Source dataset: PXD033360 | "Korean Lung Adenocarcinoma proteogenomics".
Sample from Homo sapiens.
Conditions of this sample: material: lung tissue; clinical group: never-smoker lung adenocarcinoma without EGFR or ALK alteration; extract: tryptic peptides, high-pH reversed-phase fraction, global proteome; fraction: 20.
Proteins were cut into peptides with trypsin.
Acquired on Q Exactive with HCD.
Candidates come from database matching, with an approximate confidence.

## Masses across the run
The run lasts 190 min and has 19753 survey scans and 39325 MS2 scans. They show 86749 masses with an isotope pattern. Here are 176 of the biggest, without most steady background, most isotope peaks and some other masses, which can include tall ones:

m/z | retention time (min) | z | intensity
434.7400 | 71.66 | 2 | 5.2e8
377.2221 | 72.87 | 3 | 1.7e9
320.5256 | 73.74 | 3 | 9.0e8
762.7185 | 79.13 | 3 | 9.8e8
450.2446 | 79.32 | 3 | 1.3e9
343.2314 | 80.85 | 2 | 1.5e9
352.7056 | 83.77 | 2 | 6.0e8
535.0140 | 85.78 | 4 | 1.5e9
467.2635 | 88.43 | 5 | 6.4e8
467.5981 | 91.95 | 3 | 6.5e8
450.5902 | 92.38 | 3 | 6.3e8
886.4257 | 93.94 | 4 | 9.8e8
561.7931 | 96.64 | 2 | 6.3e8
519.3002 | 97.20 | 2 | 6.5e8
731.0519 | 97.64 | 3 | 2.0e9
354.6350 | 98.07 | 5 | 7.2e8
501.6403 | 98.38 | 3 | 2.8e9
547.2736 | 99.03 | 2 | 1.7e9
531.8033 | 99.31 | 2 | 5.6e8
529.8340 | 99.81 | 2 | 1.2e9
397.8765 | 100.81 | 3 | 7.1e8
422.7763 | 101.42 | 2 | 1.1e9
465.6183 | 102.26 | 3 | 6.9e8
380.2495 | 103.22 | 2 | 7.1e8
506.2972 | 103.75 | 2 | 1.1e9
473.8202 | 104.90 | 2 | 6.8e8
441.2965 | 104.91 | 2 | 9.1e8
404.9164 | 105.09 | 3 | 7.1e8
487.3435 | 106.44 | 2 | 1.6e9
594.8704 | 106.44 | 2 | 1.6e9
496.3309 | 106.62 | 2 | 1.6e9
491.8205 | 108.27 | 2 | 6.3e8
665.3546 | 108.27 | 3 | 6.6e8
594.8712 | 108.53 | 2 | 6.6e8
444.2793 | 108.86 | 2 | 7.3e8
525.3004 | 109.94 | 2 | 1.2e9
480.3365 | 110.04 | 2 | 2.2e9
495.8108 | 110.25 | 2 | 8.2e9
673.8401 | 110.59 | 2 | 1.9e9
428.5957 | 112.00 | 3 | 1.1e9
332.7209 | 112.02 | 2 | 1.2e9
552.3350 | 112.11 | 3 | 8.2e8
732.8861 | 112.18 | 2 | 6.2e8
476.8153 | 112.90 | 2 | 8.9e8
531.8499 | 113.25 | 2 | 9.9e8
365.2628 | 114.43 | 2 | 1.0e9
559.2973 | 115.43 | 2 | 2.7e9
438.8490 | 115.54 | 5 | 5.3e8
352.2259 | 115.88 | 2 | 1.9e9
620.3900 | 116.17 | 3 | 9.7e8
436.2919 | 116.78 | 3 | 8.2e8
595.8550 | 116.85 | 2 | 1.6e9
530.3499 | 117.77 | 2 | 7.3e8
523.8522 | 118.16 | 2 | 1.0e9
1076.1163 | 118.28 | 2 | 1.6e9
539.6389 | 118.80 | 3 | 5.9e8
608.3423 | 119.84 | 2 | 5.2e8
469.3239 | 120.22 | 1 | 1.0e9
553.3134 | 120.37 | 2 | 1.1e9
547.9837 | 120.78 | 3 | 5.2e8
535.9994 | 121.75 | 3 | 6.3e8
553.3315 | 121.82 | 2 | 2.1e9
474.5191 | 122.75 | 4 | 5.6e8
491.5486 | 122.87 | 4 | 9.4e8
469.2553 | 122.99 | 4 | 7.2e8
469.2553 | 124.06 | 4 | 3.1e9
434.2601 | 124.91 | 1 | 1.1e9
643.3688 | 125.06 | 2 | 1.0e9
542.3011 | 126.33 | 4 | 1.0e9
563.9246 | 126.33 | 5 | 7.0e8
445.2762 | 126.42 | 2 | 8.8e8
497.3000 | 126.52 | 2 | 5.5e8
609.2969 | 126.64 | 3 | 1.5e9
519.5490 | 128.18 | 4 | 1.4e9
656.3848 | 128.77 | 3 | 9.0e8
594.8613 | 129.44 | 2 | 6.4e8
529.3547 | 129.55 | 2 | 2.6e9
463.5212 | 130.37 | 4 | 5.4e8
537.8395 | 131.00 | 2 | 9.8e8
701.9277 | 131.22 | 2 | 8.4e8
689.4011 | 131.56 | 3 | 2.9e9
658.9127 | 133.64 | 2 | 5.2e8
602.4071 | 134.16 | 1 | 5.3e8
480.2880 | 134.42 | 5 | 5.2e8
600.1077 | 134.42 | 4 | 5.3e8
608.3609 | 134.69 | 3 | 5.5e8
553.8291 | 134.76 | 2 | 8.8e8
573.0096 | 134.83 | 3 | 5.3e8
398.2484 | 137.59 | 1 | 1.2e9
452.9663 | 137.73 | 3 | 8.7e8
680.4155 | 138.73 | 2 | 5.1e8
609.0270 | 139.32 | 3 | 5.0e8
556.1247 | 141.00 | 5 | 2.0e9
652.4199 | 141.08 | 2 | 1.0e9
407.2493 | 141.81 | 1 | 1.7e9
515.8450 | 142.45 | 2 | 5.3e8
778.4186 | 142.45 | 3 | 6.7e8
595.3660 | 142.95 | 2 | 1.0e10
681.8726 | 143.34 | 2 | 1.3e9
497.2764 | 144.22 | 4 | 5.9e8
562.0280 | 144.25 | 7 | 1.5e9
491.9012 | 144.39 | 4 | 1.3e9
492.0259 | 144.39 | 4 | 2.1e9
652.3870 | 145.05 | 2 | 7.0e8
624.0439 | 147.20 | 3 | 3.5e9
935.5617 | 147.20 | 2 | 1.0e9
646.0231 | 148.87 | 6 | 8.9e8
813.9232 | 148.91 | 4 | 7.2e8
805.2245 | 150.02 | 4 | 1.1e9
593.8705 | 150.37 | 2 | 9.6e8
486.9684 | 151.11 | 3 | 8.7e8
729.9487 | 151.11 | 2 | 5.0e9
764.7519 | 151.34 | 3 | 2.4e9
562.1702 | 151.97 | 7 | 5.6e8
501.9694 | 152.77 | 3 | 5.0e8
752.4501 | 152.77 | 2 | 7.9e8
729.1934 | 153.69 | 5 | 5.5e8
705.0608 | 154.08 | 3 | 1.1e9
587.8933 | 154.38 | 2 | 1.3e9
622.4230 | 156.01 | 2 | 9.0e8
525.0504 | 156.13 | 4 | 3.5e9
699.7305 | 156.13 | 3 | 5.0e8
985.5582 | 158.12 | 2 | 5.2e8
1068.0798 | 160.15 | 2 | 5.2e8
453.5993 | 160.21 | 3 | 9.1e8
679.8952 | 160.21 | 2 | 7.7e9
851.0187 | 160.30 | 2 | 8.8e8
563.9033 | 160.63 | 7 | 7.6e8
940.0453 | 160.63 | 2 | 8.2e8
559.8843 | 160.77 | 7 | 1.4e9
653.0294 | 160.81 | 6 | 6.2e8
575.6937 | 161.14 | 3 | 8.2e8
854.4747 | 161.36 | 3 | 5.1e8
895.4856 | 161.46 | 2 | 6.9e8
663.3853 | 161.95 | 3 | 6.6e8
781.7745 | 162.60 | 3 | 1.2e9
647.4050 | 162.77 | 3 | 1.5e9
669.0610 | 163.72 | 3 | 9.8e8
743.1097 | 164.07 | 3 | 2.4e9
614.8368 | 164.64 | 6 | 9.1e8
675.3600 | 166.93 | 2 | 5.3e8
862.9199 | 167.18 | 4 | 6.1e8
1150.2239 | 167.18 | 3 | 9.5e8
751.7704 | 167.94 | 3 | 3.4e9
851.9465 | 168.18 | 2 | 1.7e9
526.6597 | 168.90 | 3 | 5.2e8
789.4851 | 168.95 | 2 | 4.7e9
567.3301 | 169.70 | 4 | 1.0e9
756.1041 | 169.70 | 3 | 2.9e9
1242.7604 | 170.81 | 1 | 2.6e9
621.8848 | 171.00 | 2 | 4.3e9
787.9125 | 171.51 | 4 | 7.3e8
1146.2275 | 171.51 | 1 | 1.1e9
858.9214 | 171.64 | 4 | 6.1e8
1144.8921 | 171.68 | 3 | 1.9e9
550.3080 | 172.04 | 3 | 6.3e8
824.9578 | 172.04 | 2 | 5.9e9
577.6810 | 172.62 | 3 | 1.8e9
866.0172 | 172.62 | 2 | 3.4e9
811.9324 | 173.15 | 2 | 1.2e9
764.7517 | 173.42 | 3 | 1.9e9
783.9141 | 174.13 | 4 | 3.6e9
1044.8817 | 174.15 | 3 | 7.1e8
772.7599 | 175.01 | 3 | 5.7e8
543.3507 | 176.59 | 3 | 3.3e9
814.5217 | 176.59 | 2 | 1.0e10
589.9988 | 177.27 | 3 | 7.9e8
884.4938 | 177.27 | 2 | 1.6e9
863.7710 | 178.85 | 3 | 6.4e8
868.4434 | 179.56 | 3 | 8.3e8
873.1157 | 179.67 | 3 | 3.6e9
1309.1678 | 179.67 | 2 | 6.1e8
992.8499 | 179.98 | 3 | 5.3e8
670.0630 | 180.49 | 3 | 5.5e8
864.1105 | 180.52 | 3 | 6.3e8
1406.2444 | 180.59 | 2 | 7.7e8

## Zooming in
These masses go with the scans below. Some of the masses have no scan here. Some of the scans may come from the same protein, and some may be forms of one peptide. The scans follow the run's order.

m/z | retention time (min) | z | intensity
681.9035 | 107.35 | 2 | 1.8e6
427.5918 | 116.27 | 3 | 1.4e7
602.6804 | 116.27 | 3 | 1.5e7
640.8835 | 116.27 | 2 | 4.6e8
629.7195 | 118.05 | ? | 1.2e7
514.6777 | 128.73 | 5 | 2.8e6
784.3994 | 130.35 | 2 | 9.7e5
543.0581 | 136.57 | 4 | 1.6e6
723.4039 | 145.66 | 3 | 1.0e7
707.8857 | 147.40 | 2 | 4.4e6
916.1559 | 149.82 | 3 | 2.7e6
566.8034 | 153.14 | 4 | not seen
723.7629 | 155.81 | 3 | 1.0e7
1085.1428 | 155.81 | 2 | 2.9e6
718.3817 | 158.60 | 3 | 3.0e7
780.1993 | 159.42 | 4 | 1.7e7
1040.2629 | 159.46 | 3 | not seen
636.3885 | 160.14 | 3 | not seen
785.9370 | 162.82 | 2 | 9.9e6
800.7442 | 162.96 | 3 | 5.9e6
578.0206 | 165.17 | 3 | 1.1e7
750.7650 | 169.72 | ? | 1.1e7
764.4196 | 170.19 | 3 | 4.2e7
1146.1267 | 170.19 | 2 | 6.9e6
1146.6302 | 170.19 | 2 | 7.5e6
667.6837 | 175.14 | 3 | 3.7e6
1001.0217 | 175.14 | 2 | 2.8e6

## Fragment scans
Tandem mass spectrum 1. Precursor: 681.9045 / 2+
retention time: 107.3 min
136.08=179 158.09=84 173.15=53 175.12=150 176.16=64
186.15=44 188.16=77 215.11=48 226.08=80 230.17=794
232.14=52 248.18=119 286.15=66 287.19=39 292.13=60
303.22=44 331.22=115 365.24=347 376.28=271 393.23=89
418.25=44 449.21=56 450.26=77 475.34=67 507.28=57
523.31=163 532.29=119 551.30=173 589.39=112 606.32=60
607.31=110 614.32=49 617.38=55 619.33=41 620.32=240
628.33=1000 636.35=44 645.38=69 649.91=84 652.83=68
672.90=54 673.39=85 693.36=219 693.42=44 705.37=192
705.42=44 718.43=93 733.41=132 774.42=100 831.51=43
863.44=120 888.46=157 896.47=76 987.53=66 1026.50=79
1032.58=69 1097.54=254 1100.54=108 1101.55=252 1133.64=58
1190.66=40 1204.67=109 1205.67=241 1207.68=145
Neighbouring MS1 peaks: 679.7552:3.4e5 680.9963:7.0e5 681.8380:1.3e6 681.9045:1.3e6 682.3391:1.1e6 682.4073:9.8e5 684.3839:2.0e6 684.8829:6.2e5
Rank 1: [TMT6plex]-TSNLENVK[TMT6plex] (almost certain, 99%)
What each peak is:
y1	376.28
y2	475.34
y3	589.39
y4	718.43
y5	831.51
y7	1032.58
b1	331.22
b2	418.25
b3	532.29
b4	645.38
b5	774.42
b6	888.46
b7	987.53
a1	303.22
a4	617.38
prec-H2O++	672.90
prec-NH3++	673.39
tag ion	230.17

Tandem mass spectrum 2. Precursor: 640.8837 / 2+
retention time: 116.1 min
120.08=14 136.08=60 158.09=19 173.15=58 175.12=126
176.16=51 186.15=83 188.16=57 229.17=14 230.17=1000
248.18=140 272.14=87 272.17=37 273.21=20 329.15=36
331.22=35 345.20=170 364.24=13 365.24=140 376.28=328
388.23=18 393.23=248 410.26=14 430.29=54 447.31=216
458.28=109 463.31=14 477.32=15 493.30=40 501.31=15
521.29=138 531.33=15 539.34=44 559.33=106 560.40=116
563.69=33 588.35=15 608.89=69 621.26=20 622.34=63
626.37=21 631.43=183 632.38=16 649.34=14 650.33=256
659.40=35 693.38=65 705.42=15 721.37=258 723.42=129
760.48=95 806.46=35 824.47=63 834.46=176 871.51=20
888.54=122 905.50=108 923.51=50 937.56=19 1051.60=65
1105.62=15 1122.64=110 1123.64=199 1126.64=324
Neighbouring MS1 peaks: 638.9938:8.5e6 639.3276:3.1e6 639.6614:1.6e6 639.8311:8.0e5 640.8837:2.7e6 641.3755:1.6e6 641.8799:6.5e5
Rank 1: [TMT6plex]-YQEALAK[TMT6plex] (almost certain, 99%)
What each peak is:
y1	376.28
y2	447.31
y3	560.40
y4	631.43
y5	760.48
y6	888.54
b1	393.23
b2	521.29
b3	650.33
b4	721.37
b5	834.46
b6	905.50
y2-NH3	430.29
y6-NH3	871.51
a1	365.24
a2	493.30
a3	622.34
a4	693.38
a5	806.46
internal QEA	329.15
imm(Y)	136.08
tag ion	230.17

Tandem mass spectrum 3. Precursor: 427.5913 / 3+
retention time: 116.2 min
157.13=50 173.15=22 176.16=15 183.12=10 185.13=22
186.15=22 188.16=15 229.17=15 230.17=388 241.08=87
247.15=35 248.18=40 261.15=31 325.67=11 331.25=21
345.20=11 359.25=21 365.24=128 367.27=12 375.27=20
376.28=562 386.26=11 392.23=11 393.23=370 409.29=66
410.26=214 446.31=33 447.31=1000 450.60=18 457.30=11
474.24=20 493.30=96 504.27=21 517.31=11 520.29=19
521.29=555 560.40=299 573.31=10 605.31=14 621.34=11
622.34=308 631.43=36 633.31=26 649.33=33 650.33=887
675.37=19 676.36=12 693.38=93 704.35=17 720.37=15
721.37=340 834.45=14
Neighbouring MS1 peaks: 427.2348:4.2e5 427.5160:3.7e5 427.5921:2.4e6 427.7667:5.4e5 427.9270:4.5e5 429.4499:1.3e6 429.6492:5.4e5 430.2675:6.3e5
Same neutral mass as scan 2, in a different charge state and at about the same time. Recurring here: scan 2's b2, b3, b4, b5, y1, y2, y3 and y4.
Rank 1: [TMT6plex]-YQEALAK[TMT6plex] (almost certain, 99%)
What each peak is:
y1	376.28
y2	447.31
y3	560.40
y4	631.43
b1	393.23
b2	521.29
b3	650.33
b4	721.37
b5	834.45
y1-NH3	359.25
b2-NH3	504.27
b3-NH3	633.31
b4-NH3	704.35
a1	365.24
a2	493.30
a3	622.34
a4	693.38
internal AL-CO	157.13
internal AL	185.13
tag ion	230.17

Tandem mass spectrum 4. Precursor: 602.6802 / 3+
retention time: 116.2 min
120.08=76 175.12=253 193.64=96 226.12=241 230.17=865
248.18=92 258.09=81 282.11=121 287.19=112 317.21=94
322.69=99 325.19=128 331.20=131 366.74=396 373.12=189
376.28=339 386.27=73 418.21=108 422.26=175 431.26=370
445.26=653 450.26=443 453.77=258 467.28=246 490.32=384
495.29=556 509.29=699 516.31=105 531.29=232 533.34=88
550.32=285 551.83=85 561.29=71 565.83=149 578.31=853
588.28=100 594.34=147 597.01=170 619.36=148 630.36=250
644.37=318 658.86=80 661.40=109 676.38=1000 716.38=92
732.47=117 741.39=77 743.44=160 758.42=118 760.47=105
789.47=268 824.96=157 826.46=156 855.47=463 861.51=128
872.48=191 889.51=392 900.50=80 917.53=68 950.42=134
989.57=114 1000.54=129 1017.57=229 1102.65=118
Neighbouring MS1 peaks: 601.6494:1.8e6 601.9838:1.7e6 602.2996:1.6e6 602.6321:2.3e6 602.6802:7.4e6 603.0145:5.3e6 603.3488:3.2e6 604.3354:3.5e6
Rank 1: [TMT6plex]-RFQVEQIGENK[TMT6plex] (almost certain, 99%)
What each peak is:
y1	376.28
y2	490.32
y3	619.36
y4	676.38
y5	789.47
y6	917.53
b1	386.27
b1++	193.64
b2	533.34
b3	661.40
b3++	331.20
b4	760.47
b5	889.51
b5++	445.26
b6	1017.57
b6++	509.29
b7++	565.83
b8++	594.34
b9++	658.86
y6-NH3	900.50
b2-NH3	516.31
b3-NH3	644.37
b3-NH3++	322.69
b4-NH3	743.44
b5-NH3	872.48
b6-NH3	1000.54
a4	732.47
a5	861.51
a6	989.57
prec-NH3+++	597.01
imm(F)	120.08
tag ion	230.17

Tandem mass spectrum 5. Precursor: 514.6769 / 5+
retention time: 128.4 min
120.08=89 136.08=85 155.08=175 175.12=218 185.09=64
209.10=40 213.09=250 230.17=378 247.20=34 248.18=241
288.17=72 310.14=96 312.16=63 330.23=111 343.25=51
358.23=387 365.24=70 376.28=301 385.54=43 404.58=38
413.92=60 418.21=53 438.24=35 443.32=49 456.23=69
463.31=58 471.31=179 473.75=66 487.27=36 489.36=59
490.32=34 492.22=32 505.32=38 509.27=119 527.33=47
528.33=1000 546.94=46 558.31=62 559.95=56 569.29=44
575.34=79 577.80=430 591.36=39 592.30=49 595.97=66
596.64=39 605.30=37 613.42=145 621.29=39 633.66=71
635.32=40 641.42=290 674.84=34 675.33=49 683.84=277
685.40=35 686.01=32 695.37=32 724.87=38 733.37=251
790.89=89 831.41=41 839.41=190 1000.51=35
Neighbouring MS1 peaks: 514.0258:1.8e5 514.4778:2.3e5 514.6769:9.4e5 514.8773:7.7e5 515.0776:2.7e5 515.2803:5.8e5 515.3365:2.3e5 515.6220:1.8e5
Rank 1: [TMT6plex]-QLGLPGPPDVPDHAAYHPFRR (almost certain, 99%)
What each peak is:
y1	175.12
y4	575.34
y4++	288.17
y6++	438.24
y7++	473.75
y8++	509.27
y9++	577.80
y9+++	385.54
y10++	635.32
y11++	683.84
y11+++	456.23
y12++	733.37
y13++	790.89
y14++	839.41
y14+++	559.95
y15+++	592.30
b1	358.23
b2	471.31
b3	528.33
b4	641.42
y4-NH3	558.31
y5-NH3	695.37
y8-NH3	1000.51
y9-NH3++	569.29
y11-H2O++	674.84
y11-NH3++	675.33
y12-NH3++	724.87
a1	330.23
a2	443.32
a4	613.42
internal PG	155.08
internal PD-CO	185.09
internal HA	209.10
internal PD	213.09
internal PPD	310.14
internal PDV	312.16
internal PDHAA	492.22
internal PPDVPD	621.29
imm(F)	120.08
imm(Y)	136.08
tag ion	230.17

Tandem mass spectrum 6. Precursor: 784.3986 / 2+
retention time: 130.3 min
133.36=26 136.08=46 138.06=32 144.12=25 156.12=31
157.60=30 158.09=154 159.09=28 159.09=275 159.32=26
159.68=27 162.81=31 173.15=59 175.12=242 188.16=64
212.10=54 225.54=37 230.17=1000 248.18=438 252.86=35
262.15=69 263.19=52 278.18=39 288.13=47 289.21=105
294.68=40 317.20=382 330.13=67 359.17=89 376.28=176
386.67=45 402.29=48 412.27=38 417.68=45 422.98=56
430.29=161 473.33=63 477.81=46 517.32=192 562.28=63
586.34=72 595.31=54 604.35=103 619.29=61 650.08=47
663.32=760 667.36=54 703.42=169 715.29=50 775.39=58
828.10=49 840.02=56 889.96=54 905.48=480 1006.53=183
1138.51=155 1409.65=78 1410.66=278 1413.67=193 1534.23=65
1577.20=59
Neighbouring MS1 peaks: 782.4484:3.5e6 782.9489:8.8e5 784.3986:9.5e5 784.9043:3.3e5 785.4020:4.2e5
Rank 1: [TMT6plex]-SLSSVSDTWNSR (almost certain, 99%)
What each peak is:
y1	175.12
y2	262.15
y4	562.28
y5	663.32
y10	1138.51
b1	317.20
b2	430.29
b3	517.32
b4	604.35
b5	703.42
b7	905.48
b8	1006.53
y1-NH3	158.09
y3-NH3	359.17
b2-H2O	412.27
b4-H2O	586.34
a1	289.21
a2	402.29
prec-H2O++	775.39
internal TW	288.13
imm(W)	159.09
tag ion	230.17

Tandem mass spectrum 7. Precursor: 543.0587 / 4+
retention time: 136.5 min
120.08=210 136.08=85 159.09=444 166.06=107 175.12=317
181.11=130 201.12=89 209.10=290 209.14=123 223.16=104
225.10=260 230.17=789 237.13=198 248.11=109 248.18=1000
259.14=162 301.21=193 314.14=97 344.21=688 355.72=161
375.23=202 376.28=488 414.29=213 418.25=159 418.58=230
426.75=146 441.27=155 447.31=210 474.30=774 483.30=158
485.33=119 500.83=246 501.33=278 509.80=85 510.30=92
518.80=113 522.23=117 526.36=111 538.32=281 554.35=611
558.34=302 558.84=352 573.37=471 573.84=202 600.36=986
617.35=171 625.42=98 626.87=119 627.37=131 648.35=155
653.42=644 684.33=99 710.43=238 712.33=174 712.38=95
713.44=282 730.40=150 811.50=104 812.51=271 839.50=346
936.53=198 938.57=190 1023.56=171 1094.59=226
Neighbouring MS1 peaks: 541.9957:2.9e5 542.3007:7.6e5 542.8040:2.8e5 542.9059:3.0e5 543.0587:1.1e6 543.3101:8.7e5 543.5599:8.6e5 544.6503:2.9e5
Rank 1: [TMT6plex]-NPLVWVHASPEHVVVTR (almost certain, 99%)
What each peak is:
y1	175.12
y3	375.23
y4	474.30
y5	573.37
y6	710.43
y6++	355.72
y8	936.53
y9	1023.56
y10	1094.59
b1	344.21
b2	441.27
b3	554.35
b4	653.42
b5	839.50
b6	938.57
b7++	538.32
b8++	573.84
b9++	617.35
b11++	730.40
y2-NH3	259.14
a3	526.36
a4	625.42
a5	811.50
internal HA-CO	181.11
internal VT	201.12
internal HA	209.10
internal VH-CO	209.14
internal VH	237.13
internal SPE	314.14
imm(W)	159.09
tag ion	230.17

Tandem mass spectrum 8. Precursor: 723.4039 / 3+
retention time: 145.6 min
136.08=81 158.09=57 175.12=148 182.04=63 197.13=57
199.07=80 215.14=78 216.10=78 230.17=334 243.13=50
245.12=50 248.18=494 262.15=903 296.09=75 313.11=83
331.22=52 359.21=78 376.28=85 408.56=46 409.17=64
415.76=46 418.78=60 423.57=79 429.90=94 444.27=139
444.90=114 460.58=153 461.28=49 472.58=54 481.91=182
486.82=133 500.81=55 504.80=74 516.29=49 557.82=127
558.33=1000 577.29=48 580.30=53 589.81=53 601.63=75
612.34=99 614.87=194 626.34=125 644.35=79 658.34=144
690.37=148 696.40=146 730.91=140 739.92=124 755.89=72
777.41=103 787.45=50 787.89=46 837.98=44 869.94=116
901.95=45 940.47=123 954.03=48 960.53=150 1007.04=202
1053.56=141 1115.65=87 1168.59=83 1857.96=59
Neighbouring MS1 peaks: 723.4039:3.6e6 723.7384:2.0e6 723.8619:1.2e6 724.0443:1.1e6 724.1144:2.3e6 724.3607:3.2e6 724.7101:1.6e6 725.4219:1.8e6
Rank 1: [TMT6plex]-EK[TMT6plex]NGIDIYSLTVDSR (almost certain, 99%)
What each peak is:
y1	175.12
y2	262.15
y5	577.29
y6	690.37
y7	777.41
y8	940.47
y9	1053.56
y10	1168.59
b1	359.21
b3++	415.76
b4++	444.27
b5++	500.81
b6	1115.65
b6++	558.33
b7++	614.87
b8++	696.40
b9++	739.92
b13++	954.03
y1-NH3	158.09
y2-NH3	245.12
b9-H2O++	730.91
b10-H2O++	787.45
b11-H2O++	837.98
a1	331.22
internal LT-H2O	197.13
internal LT	215.14
imm(Y)	136.08
tag ion	230.17

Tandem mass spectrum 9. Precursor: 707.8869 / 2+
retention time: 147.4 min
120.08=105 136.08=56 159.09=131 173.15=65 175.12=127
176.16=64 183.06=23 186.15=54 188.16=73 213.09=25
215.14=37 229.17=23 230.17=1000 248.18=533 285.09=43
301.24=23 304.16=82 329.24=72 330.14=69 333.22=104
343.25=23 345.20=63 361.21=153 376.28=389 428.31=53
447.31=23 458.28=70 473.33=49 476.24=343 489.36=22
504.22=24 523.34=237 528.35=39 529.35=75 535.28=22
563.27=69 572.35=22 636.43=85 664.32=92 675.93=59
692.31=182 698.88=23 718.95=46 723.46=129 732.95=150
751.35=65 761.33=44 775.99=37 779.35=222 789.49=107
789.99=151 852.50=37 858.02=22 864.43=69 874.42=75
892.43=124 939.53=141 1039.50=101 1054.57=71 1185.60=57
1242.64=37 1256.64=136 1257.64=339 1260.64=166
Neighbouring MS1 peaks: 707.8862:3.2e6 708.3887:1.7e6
Rank 1: [TMT6plex]-MDSESLFK[TMT6plex] (almost certain, 99%)
What each peak is:
y1	376.28
y2	523.34
y3	636.43
y4	723.46
y5	852.50
y6	939.53
y7	1054.57
b1	361.21
b2	476.24
b3	563.27
b4	692.31
b5	779.35
b6	892.43
b7	1039.50
b5-H2O	761.33
b6-H2O	874.42
a1	333.22
a3	535.28
a4	664.32
a5	751.35
a6	864.43
prec-H2O++	698.88
imm(F)	120.08
tag ion	230.17

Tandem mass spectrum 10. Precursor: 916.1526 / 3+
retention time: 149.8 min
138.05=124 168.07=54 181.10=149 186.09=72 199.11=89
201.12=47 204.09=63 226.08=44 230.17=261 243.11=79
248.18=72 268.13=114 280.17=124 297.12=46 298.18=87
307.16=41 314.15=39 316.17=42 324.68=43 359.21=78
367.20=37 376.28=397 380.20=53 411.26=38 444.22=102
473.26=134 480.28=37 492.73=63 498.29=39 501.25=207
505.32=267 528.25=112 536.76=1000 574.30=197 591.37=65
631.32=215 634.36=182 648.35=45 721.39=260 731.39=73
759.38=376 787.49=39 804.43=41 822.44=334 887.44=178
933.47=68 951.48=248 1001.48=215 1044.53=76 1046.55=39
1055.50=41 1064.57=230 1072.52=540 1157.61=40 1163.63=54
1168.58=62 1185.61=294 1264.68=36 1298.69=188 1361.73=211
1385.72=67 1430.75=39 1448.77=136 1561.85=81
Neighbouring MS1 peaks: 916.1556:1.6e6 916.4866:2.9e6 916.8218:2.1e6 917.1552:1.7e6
Rank 1: [TMT6plex]-ENTGQQNAIISPTVLETSEEK[TMT6plex] (almost certain, 99%)
What each peak is:
y1	376.28
y2	505.32
y3	634.36
y4	721.39
y5	822.44
y6	951.48
y7	1064.57
y8	1163.63
y9	1264.68
y10	1361.73
y11	1448.77
y12	1561.85
b1	359.21
b2	473.26
b3	574.30
b4	631.32
b5	759.38
b6	887.44
b7	1001.48
b8	1072.52
b9	1185.61
b10	1298.69
b11	1385.72
y5-H2O	804.43
y6-H2O	933.47
y7-H2O	1046.55
y11-H2O	1430.75
b8-NH3	1055.50
b9-NH3	1168.58
a5	731.39
a8	1044.53
a9	1157.61
internal PT-H2O	181.10
internal GQ	186.09
internal PT	199.11
internal IS	201.12
internal QN	243.11
internal ISP-H2O	280.17
internal ISP	298.18
internal GQQ	314.15
internal IISP	411.26
tag ion	230.17

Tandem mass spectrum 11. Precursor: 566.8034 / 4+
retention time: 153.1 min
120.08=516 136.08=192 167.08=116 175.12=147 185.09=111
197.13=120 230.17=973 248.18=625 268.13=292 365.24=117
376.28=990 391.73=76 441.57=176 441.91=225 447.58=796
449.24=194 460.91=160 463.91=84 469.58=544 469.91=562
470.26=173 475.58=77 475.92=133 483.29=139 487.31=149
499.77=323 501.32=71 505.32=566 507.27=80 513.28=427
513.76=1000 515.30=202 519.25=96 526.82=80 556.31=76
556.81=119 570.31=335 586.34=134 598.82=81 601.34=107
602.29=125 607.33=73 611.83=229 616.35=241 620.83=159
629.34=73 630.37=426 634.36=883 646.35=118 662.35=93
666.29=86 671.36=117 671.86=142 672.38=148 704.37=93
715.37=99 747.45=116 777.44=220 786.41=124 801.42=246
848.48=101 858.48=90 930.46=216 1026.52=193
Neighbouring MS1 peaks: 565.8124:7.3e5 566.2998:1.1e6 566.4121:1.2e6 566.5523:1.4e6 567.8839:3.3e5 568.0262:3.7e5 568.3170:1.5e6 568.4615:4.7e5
Rank 1: [TMT6plex]-RNYFSELTM[Oxidation]ELEEK[TMT6plex] isolated at M+1 (highly likely, 90%)
What each peak is:
y1	376.28
y2	505.32
y3	634.36
y4	747.45
b5++	449.24
b6	1026.52
b6++	513.76
b7++	570.31
b8++	620.83
y2-H2O	487.31
y3-H2O	616.35
y5-H2O	858.48
b2-NH3	483.29
b3-NH3	646.35
b8-H2O++	611.83
imm(F)	120.08
imm(Y)	136.08
tag ion	230.17

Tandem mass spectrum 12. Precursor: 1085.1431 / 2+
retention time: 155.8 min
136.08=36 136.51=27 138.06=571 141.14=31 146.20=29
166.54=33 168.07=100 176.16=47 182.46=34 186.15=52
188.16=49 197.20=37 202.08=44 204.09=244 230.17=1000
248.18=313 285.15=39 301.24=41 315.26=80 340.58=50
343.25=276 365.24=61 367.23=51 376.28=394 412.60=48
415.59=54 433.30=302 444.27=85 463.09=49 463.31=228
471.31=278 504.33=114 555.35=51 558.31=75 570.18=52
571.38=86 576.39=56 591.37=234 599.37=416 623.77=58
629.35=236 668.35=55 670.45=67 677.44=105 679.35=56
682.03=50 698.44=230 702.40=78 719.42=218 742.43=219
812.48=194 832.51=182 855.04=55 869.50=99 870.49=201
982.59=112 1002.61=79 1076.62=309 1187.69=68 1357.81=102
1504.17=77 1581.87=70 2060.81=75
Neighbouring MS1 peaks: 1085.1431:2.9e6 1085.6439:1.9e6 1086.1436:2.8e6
Rank 1: [TMT6plex]-LQQVNGLGQGLIQSAGK[TMT6plex] (almost certain, 99%)
What each peak is:
y1	376.28
y2	433.30
y3	504.33
y4	591.37
y5	719.42
y6	832.51
y8	1002.61
y10	1187.69
y12	1357.81
b1	343.25
b2	471.31
b3	599.37
b4	698.44
b5	812.48
b6	869.50
b7	982.59
y5-NH3	702.40
a1	315.26
a3	571.38
a4	670.45
prec-NH3++	1076.62
tag ion	230.17

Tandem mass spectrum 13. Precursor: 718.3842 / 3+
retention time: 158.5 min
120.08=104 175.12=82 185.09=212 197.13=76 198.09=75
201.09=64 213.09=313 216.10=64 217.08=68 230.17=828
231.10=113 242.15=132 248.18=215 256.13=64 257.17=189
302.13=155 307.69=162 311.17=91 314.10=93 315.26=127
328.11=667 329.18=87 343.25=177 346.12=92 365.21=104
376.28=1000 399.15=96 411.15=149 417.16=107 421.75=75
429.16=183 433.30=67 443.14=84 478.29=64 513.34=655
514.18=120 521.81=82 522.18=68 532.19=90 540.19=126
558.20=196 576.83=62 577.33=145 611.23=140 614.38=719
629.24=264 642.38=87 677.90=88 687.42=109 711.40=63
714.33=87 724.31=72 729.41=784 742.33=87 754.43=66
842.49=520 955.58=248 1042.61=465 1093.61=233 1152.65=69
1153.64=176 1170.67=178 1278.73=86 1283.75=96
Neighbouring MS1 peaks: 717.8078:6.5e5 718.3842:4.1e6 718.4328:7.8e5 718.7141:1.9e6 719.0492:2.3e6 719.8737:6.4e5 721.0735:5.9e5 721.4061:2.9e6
Rank 1: GALPDDTEALQSLIDTHK[TMT6plex] (almost certain, 99%)
What each peak is:
y1	376.28
y2	513.34
y2++	257.17
y3	614.38
y3++	307.69
y4	729.41
y4++	365.21
y5	842.49
y5++	421.75
y6	955.58
y6++	478.29
y7	1042.61
y7++	521.81
y8	1170.67
y9	1283.75
y9++	642.38
y10++	677.90
b3	242.15
y4-H2O	711.40
y8-H2O	1152.65
y8-NH3	1153.64
y8-H2O++	576.83
y8-NH3++	577.33
internal PD-CO	185.09
internal QS-H2O	198.09
internal EA	201.09
internal PD	213.09
internal QS	216.10
internal DT	217.08
internal TE	231.10
internal TEA	302.13
internal LQS-H2O	311.17
internal PDD	328.11
internal LQS	329.18
internal DTE	346.12
internal DTEA	417.16
internal PDDT	429.16
internal PDDTE	558.20
internal PDDTEA	629.24
tag ion	230.17

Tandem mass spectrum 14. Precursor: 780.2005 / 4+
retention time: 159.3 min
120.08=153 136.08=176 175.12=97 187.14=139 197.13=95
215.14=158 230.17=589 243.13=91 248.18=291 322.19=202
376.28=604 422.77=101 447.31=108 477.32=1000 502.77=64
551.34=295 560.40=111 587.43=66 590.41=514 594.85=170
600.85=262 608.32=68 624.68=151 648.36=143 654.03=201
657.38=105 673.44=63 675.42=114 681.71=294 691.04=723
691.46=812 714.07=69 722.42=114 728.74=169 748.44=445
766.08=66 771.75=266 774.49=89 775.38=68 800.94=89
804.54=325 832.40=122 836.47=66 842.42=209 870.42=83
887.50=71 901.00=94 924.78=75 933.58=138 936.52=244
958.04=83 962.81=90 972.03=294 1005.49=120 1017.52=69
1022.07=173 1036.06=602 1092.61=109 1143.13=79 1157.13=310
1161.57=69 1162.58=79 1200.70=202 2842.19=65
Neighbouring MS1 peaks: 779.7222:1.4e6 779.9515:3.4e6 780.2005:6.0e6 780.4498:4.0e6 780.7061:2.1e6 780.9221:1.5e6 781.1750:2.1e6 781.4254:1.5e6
Rank 1: [TMT6plex]-K[TMT6plex]QELQDERDSLAAQLEITLTK[TMT6plex] isolated at M+1 (almost certain, 99%)
What each peak is:
y1	376.28
y2	477.32
y3	590.41
y4	691.46
y5	804.54
y6	933.58
b1	587.43
b3++	422.77
b6	1200.70
b6++	600.85
b9++	800.94
b11++	901.00
b12++	936.52
b12+++	624.68
b13++	972.03
b13+++	648.36
b14++	1036.06
b14+++	691.04
b15++	1092.61
b15+++	728.74
b16++	1157.13
b16+++	771.75
y4-H2O	673.44
internal IT-CO	187.14
internal IT-H2O	197.13
internal IT	215.14
internal EL	243.13
tag ion	230.17

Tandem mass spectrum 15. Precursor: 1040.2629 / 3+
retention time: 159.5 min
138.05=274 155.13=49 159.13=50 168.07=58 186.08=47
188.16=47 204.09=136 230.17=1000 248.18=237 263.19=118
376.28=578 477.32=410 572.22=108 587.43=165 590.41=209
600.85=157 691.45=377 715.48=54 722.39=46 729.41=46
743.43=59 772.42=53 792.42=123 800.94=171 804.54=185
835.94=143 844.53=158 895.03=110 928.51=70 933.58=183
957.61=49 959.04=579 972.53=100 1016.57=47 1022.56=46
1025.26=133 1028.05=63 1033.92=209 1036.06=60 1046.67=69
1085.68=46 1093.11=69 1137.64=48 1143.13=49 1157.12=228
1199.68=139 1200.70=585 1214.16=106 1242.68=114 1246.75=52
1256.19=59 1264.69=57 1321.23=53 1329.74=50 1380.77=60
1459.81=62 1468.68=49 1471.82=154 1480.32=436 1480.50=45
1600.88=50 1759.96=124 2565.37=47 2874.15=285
Rank 1: [TMT6plex]-K[TMT6plex]QELQDERDSLAAQLEITLTK[TMT6plex] isolated at M+2 (highly likely, 90%); or [TMT6plex]-K[TMT6plex]QELQDERDSLAAQ[Deamidated]LEITLTK[TMT6plex] isolated at M+1 (less likely, 10%)
Either deamidation, or the instrument picked a heavier isotope.
What each peak is, assuming the first:
y1	376.28
y2	477.32
y3	590.41
y4	691.45
y5	804.54
y6	933.58
y7	1046.67
y15++	959.04
b1	587.43
b2	715.48
b3	844.53
b4	957.61
b5	1085.68
b6	1200.70
b6++	600.85
b7	1329.74
b8++	743.43
b9	1600.88
b9++	800.94
b14++	1036.06
b16++	1157.12
b9-NH3++	792.42
b10-NH3++	835.94
prec-NH3+++	1033.92
tag ion	230.17

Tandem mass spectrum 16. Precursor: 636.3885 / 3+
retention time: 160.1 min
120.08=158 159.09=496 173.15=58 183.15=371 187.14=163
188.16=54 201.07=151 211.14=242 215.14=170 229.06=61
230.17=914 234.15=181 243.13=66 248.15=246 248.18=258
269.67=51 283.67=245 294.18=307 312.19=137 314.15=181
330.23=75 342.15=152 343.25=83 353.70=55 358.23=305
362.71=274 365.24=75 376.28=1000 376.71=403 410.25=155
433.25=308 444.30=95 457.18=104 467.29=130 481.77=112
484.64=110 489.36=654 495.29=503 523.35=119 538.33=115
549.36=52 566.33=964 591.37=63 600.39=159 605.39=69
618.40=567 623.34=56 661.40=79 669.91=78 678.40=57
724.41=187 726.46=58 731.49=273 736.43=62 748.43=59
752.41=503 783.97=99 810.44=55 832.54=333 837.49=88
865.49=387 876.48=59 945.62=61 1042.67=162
Rank 1: [TMT6plex]-QHAWLPLTIEIK[TMT6plex] (almost certain, 99%)
What each peak is:
y1	376.28
y2	489.36
y3	618.40
y4	731.49
y5	832.54
y6	945.62
y7	1042.67
b1	358.23
b2	495.29
b2++	248.15
b3	566.33
b3++	283.67
b4	752.41
b4++	376.71
b5	865.49
b5++	433.25
b6++	481.77
y3-H2O	600.39
a1	330.23
a2	467.29
a3	538.33
a4	724.41
a5	837.49
internal LP-CO	183.15
internal LT-CO	187.14
internal LP	211.14
internal LT	215.14
internal IE	243.13
internal PLT-H2O	294.18
internal PLT	312.19
imm(W)	159.09
tag ion	230.17

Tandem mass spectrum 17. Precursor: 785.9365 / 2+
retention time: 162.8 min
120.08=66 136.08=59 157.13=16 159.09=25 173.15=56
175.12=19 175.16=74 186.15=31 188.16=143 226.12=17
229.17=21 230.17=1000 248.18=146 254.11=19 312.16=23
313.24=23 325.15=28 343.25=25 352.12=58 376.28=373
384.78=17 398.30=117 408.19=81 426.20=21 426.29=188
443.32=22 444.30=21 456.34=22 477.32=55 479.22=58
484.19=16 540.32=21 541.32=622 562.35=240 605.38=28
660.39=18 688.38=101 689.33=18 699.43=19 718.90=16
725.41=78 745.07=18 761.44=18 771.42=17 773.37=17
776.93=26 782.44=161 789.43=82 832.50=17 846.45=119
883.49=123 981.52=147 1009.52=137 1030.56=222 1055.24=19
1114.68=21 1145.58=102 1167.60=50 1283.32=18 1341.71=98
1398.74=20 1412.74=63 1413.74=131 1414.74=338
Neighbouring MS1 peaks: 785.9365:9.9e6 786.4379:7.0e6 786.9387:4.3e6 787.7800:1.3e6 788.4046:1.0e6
Rank 1: [TMT6plex]-PVDFTGYWK[TMT6plex] (almost certain, 99%)
What each peak is:
y1	376.28
y2	562.35
y3	725.41
y4	782.44
y5	883.49
y6	1030.56
y7	1145.58
b2	426.29
b3	541.32
b4	688.38
b5	789.43
b6	846.45
b7	1009.52
b5-H2O	771.42
a2	398.30
a4	660.39
a5	761.44
a7	981.52
prec-H2O++	776.93
imm(F)	120.08
imm(Y)	136.08
imm(W)	159.09
tag ion	230.17

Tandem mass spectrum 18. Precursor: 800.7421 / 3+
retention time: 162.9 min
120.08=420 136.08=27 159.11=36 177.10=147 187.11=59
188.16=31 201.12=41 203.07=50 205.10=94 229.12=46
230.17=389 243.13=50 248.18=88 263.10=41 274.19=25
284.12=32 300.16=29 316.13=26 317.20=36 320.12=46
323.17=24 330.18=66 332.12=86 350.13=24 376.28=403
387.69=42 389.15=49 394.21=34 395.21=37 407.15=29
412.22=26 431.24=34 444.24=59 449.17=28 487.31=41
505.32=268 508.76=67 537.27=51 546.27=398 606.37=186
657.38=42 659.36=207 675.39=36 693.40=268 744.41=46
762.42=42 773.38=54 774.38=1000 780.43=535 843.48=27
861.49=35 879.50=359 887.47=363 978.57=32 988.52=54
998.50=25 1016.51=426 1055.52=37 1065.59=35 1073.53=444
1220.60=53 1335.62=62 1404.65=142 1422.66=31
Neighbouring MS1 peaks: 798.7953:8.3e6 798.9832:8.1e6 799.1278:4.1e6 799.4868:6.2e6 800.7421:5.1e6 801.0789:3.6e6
Rank 1: [TMT6plex]-SNDIDLEGFDSVVSSTEK[TMT6plex] (almost certain, 99%)
What each peak is:
y1	376.28
y2	505.32
y3	606.37
y4	693.40
y5	780.43
y6	879.50
y7	978.57
y8	1065.59
b1	317.20
b2	431.24
b3	546.27
b4	659.36
b5	774.38
b6	887.47
b7	1016.51
b8	1073.53
b9	1220.60
b10	1335.62
b11	1422.66
y2-H2O	487.31
y4-H2O	675.39
y5-H2O	762.42
y6-H2O	861.49
b7-H2O	998.50
b8-H2O	1055.52
b11-H2O	1404.65
a7	988.52
internal SV-CO	159.11
internal GF-CO	177.10
internal SV	187.11
internal DI-CO	201.12
internal DS	203.07
internal GF	205.10
internal DI	229.12
internal LE	243.13
internal FD	263.10
internal LEG	300.16
internal GFD	320.12
internal FDS-H2O	332.12
internal FDS	350.13
internal GFDS	407.15
internal EGFD	449.17
imm(F)	120.08
tag ion	230.17

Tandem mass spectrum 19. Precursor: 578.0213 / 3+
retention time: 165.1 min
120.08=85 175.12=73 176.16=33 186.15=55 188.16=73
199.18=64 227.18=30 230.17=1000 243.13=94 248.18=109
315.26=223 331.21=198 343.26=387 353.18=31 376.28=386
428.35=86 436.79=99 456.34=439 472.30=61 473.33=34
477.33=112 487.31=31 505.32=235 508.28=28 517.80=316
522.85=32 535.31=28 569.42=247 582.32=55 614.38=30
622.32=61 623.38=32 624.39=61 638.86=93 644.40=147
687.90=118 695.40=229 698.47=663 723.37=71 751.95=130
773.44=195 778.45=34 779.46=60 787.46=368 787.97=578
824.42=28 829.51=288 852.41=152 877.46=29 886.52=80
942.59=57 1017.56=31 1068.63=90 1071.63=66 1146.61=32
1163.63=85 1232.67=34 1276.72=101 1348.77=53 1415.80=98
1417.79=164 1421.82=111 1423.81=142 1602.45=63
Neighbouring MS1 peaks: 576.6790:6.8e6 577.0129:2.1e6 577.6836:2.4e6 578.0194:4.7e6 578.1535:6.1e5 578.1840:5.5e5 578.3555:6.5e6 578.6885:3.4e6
Rank 1: [TMT6plex]-LIIEMLEREK[TMT6plex] (almost certain, 99%)
What each peak is:
y1	376.28
y2	505.32
y3++	331.21
y6++	517.80
y7	1163.63
y7++	582.32
y8	1276.72
y8++	638.86
y9++	695.40
b1	343.26
b2	456.34
b3	569.42
b4	698.47
b5	829.51
b6	942.59
b7	1071.63
b8++	614.38
y2-H2O	487.31
y3-NH3	644.40
y4-NH3	773.44
y5-NH3	886.52
y6-NH3	1017.56
y7-NH3	1146.61
a1	315.26
a2	428.35
internal II-CO	199.18
internal II	227.18
internal IE	243.13
tag ion	230.17

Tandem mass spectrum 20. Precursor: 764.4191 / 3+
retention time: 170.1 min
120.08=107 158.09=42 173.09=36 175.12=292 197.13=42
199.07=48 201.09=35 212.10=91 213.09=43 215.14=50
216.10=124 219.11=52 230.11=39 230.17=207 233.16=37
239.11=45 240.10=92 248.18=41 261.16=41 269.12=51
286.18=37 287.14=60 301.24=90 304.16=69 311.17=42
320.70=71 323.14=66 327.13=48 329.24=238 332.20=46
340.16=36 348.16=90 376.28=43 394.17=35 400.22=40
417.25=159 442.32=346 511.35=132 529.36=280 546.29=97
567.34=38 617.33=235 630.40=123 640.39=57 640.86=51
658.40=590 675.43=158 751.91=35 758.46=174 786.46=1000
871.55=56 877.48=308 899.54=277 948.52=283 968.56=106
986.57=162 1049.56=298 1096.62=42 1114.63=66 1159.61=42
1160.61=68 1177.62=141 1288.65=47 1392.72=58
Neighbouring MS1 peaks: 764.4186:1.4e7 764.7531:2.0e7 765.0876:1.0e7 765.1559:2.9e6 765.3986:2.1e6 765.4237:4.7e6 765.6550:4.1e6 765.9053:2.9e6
Rank 1: [TMT6plex]-VLSEQLSQQTALFAEIER (almost certain, 99%)
What each peak is:
y1	175.12
y2	304.16
y3	417.25
y4	546.29
y5	617.33
y7	877.48
y8	948.52
y9	1049.56
y10	1177.62
y12	1392.72
b1	329.24
b2	442.32
b3	529.36
b4	658.40
b5	786.46
b6	899.54
b7	986.57
b8	1114.63
y1-NH3	158.09
y2-NH3	287.14
y3-NH3	400.22
y10-H2O	1159.61
y11-NH3	1288.65
b3-H2O	511.35
b4-H2O	640.39
b7-H2O	968.56
b8-H2O	1096.62
a1	301.24
a4	630.40
a5	758.46
a6	871.55
internal TA	173.09
internal AE	201.09
internal QT-H2O	212.10
internal SQ	216.10
internal FA	219.11
internal QT	230.11
internal LF-CO	233.16
internal LF	261.16
internal TAL	286.18
internal ALF	332.20
internal FAE	348.16
imm(F)	120.08
tag ion	230.17

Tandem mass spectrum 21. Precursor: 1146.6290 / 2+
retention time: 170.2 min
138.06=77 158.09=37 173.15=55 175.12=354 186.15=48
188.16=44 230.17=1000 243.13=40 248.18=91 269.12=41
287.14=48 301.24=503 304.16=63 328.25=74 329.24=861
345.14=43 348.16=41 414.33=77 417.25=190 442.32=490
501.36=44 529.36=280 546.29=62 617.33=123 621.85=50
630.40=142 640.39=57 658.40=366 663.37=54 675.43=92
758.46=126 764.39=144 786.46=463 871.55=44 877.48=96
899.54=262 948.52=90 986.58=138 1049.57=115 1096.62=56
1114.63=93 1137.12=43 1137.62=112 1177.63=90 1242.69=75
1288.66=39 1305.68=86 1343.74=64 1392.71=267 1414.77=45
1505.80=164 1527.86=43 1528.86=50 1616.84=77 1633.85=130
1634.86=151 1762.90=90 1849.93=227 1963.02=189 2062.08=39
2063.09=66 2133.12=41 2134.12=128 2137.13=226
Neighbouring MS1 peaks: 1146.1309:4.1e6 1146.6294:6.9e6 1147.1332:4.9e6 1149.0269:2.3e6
Rank 1: [TMT6plex]-VLSEQLSQQTALFAEIER isolated at M+1 (almost certain, 99%)
What each peak is:
y1	175.12
y2	304.16
y3	417.25
y4	546.29
y5	617.33
y6	764.39
y7	877.48
y8	948.52
y9	1049.57
y10	1177.63
y11	1305.68
y12	1392.71
y13	1505.80
y14	1633.85
y15	1762.90
y16	1849.93
y17	1963.02
b1	329.24
b2	442.32
b3	529.36
b4	658.40
b5	786.46
b6	899.54
b7	986.58
b8	1114.63
b9	1242.69
b10	1343.74
b11	1414.77
b12	1527.86
y1-NH3	158.09
y2-NH3	287.14
y11-NH3	1288.66
y14-NH3	1616.84
b4-H2O	640.39
b8-H2O	1096.62
a1	301.24
a2	414.33
a3	501.36
a4	630.40
a5	758.46
a6	871.55
prec-H2O++	1137.12
prec-NH3++	1137.62
internal EI	243.13
internal SEQ	345.14
internal FAE	348.16
tag ion	230.17
b12 M+1	1528.86
y14 M+1	1634.86

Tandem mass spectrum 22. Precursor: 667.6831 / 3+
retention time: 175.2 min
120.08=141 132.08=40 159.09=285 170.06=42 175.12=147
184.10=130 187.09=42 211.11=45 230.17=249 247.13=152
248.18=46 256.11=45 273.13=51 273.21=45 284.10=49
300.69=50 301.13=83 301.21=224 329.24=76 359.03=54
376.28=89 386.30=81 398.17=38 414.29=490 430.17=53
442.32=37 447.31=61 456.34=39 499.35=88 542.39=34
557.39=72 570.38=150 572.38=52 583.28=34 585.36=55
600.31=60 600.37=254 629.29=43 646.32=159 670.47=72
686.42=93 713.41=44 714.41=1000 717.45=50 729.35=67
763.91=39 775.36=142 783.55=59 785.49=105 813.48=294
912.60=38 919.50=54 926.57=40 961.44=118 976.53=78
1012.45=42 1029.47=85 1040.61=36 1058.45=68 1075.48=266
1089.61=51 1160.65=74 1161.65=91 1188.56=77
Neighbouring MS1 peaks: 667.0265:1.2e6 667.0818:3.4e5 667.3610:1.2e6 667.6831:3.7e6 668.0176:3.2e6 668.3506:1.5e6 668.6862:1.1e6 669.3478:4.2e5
Rank 1: [TMT6plex]-AIWNVINWENVT[Formyl]ER (highly likely, 85%)
What each peak is:
y1	175.12
y5	646.32
y6	775.36
y7	961.44
y8	1075.48
y9	1188.56
b1	301.21
b2	414.29
b3	600.37
b4	714.41
b5	813.48
b6	926.57
b7	1040.61
y5-NH3	629.29
y8-NH3	1058.45
a1	273.21
a2	386.30
a3	572.38
a4	686.42
a5	785.49
internal WN-CO	273.13
internal WN	301.13
internal NWE	430.17
imm(W)	159.09
tag ion	230.17

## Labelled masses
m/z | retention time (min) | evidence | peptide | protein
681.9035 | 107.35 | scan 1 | [TMT6plex]-TSNLENVK[TMT6plex] | HNMT
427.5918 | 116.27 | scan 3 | [TMT6plex]-YQEALAK[TMT6plex] | SOD2
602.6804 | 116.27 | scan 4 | [TMT6plex]-RFQVEQIGENK[TMT6plex] | MACF1
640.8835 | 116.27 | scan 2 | [TMT6plex]-YQEALAK[TMT6plex] | SOD2
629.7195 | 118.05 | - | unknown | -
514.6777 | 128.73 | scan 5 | [TMT6plex]-QLGLPGPPDVPDHAAYHPFRR | ITIH4
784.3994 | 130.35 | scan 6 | [TMT6plex]-SLSSVSDTWNSR | MACF1
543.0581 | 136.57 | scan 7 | [TMT6plex]-NPLVWVHASPEHVVVTR | ITIH4
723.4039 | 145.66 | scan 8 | [TMT6plex]-EK[TMT6plex]NGIDIYSLTVDSR | ITIH4
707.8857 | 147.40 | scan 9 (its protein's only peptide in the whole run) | [TMT6plex]-MDSESLFK[TMT6plex] | GMPPA (rests on one peptide)
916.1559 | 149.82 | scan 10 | [TMT6plex]-ENTGQQNAIISPTVLETSEEK[TMT6plex] | MACF1
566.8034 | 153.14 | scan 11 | [TMT6plex]-RNYFSELTM[Oxidation]ELEEK[TMT6plex] isolated at M+1 | MACF1
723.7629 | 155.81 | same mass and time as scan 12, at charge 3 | [TMT6plex]-LQQVNGLGQGLIQSAGK[TMT6plex] | MACF1
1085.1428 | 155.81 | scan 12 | [TMT6plex]-LQQVNGLGQGLIQSAGK[TMT6plex] | MACF1
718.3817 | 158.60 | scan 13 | GALPDDTEALQSLIDTHK[TMT6plex] | MACF1
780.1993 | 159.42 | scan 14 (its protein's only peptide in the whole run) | [TMT6plex]-K[TMT6plex]QELQDERDSLAAQLEITLTK[TMT6plex] isolated at M+1 | ROCK2 (rests on one peptide)
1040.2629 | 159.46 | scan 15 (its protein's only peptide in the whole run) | [TMT6plex]-K[TMT6plex]QELQDERDSLAAQLEITLTK[TMT6plex] isolated at M+2 | ROCK2 (rests on one peptide)
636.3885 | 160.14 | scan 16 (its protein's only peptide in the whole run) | [TMT6plex]-QHAWLPLTIEIK[TMT6plex] | TCL1A (rests on one peptide)
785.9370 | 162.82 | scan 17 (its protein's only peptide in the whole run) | [TMT6plex]-PVDFTGYWK[TMT6plex] | RBP1 (rests on one peptide)
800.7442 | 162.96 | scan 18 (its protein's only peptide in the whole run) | [TMT6plex]-SNDIDLEGFDSVVSSTEK[TMT6plex] | SH3KBP1 (rests on one peptide)
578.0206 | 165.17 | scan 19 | [TMT6plex]-LIIEMLEREK[TMT6plex] | MACF1
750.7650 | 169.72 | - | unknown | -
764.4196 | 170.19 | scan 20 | [TMT6plex]-VLSEQLSQQTALFAEIER | MACF1
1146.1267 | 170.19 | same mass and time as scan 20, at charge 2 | [TMT6plex]-VLSEQLSQQTALFAEIER | MACF1
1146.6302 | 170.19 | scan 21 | [TMT6plex]-VLSEQLSQQTALFAEIER isolated at M+1 | MACF1
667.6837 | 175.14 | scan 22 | [TMT6plex]-AIWNVINWENVT[Formyl]ER | SOD2
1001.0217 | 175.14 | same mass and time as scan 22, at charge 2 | [TMT6plex]-AIWNVINWENVT[Formyl]ER | SOD2

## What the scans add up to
- Scans 2, 3 and 22: 2 peptides of Superoxide dismutase [Mn], mitochondrial (SOD2, P04179). These scans cover residues 69-75 and 203-216 of its 222 residues.
- Scans 4, 6, 10, 11, 12, 13, 19, 20 and 21: 8 peptides of Microtubule-actin cross-linking factor 1, isoforms 1/2/3/4/5 (MACF1, Q9UPN3). These scans cover residues 408-417, 719-732, 1311-1328, 3288-3308, 3459-3470, 5291-5307, 6796-6813 and 7138-7148 of its 7388 residues.
- Scans 5, 7 and 8: 3 peptides of Inter-alpha-trypsin inhibitor heavy chain H4 (ITIH4, Q14624). These scans cover residues 29-43, 669-689 and 789-805 of its 930 residues.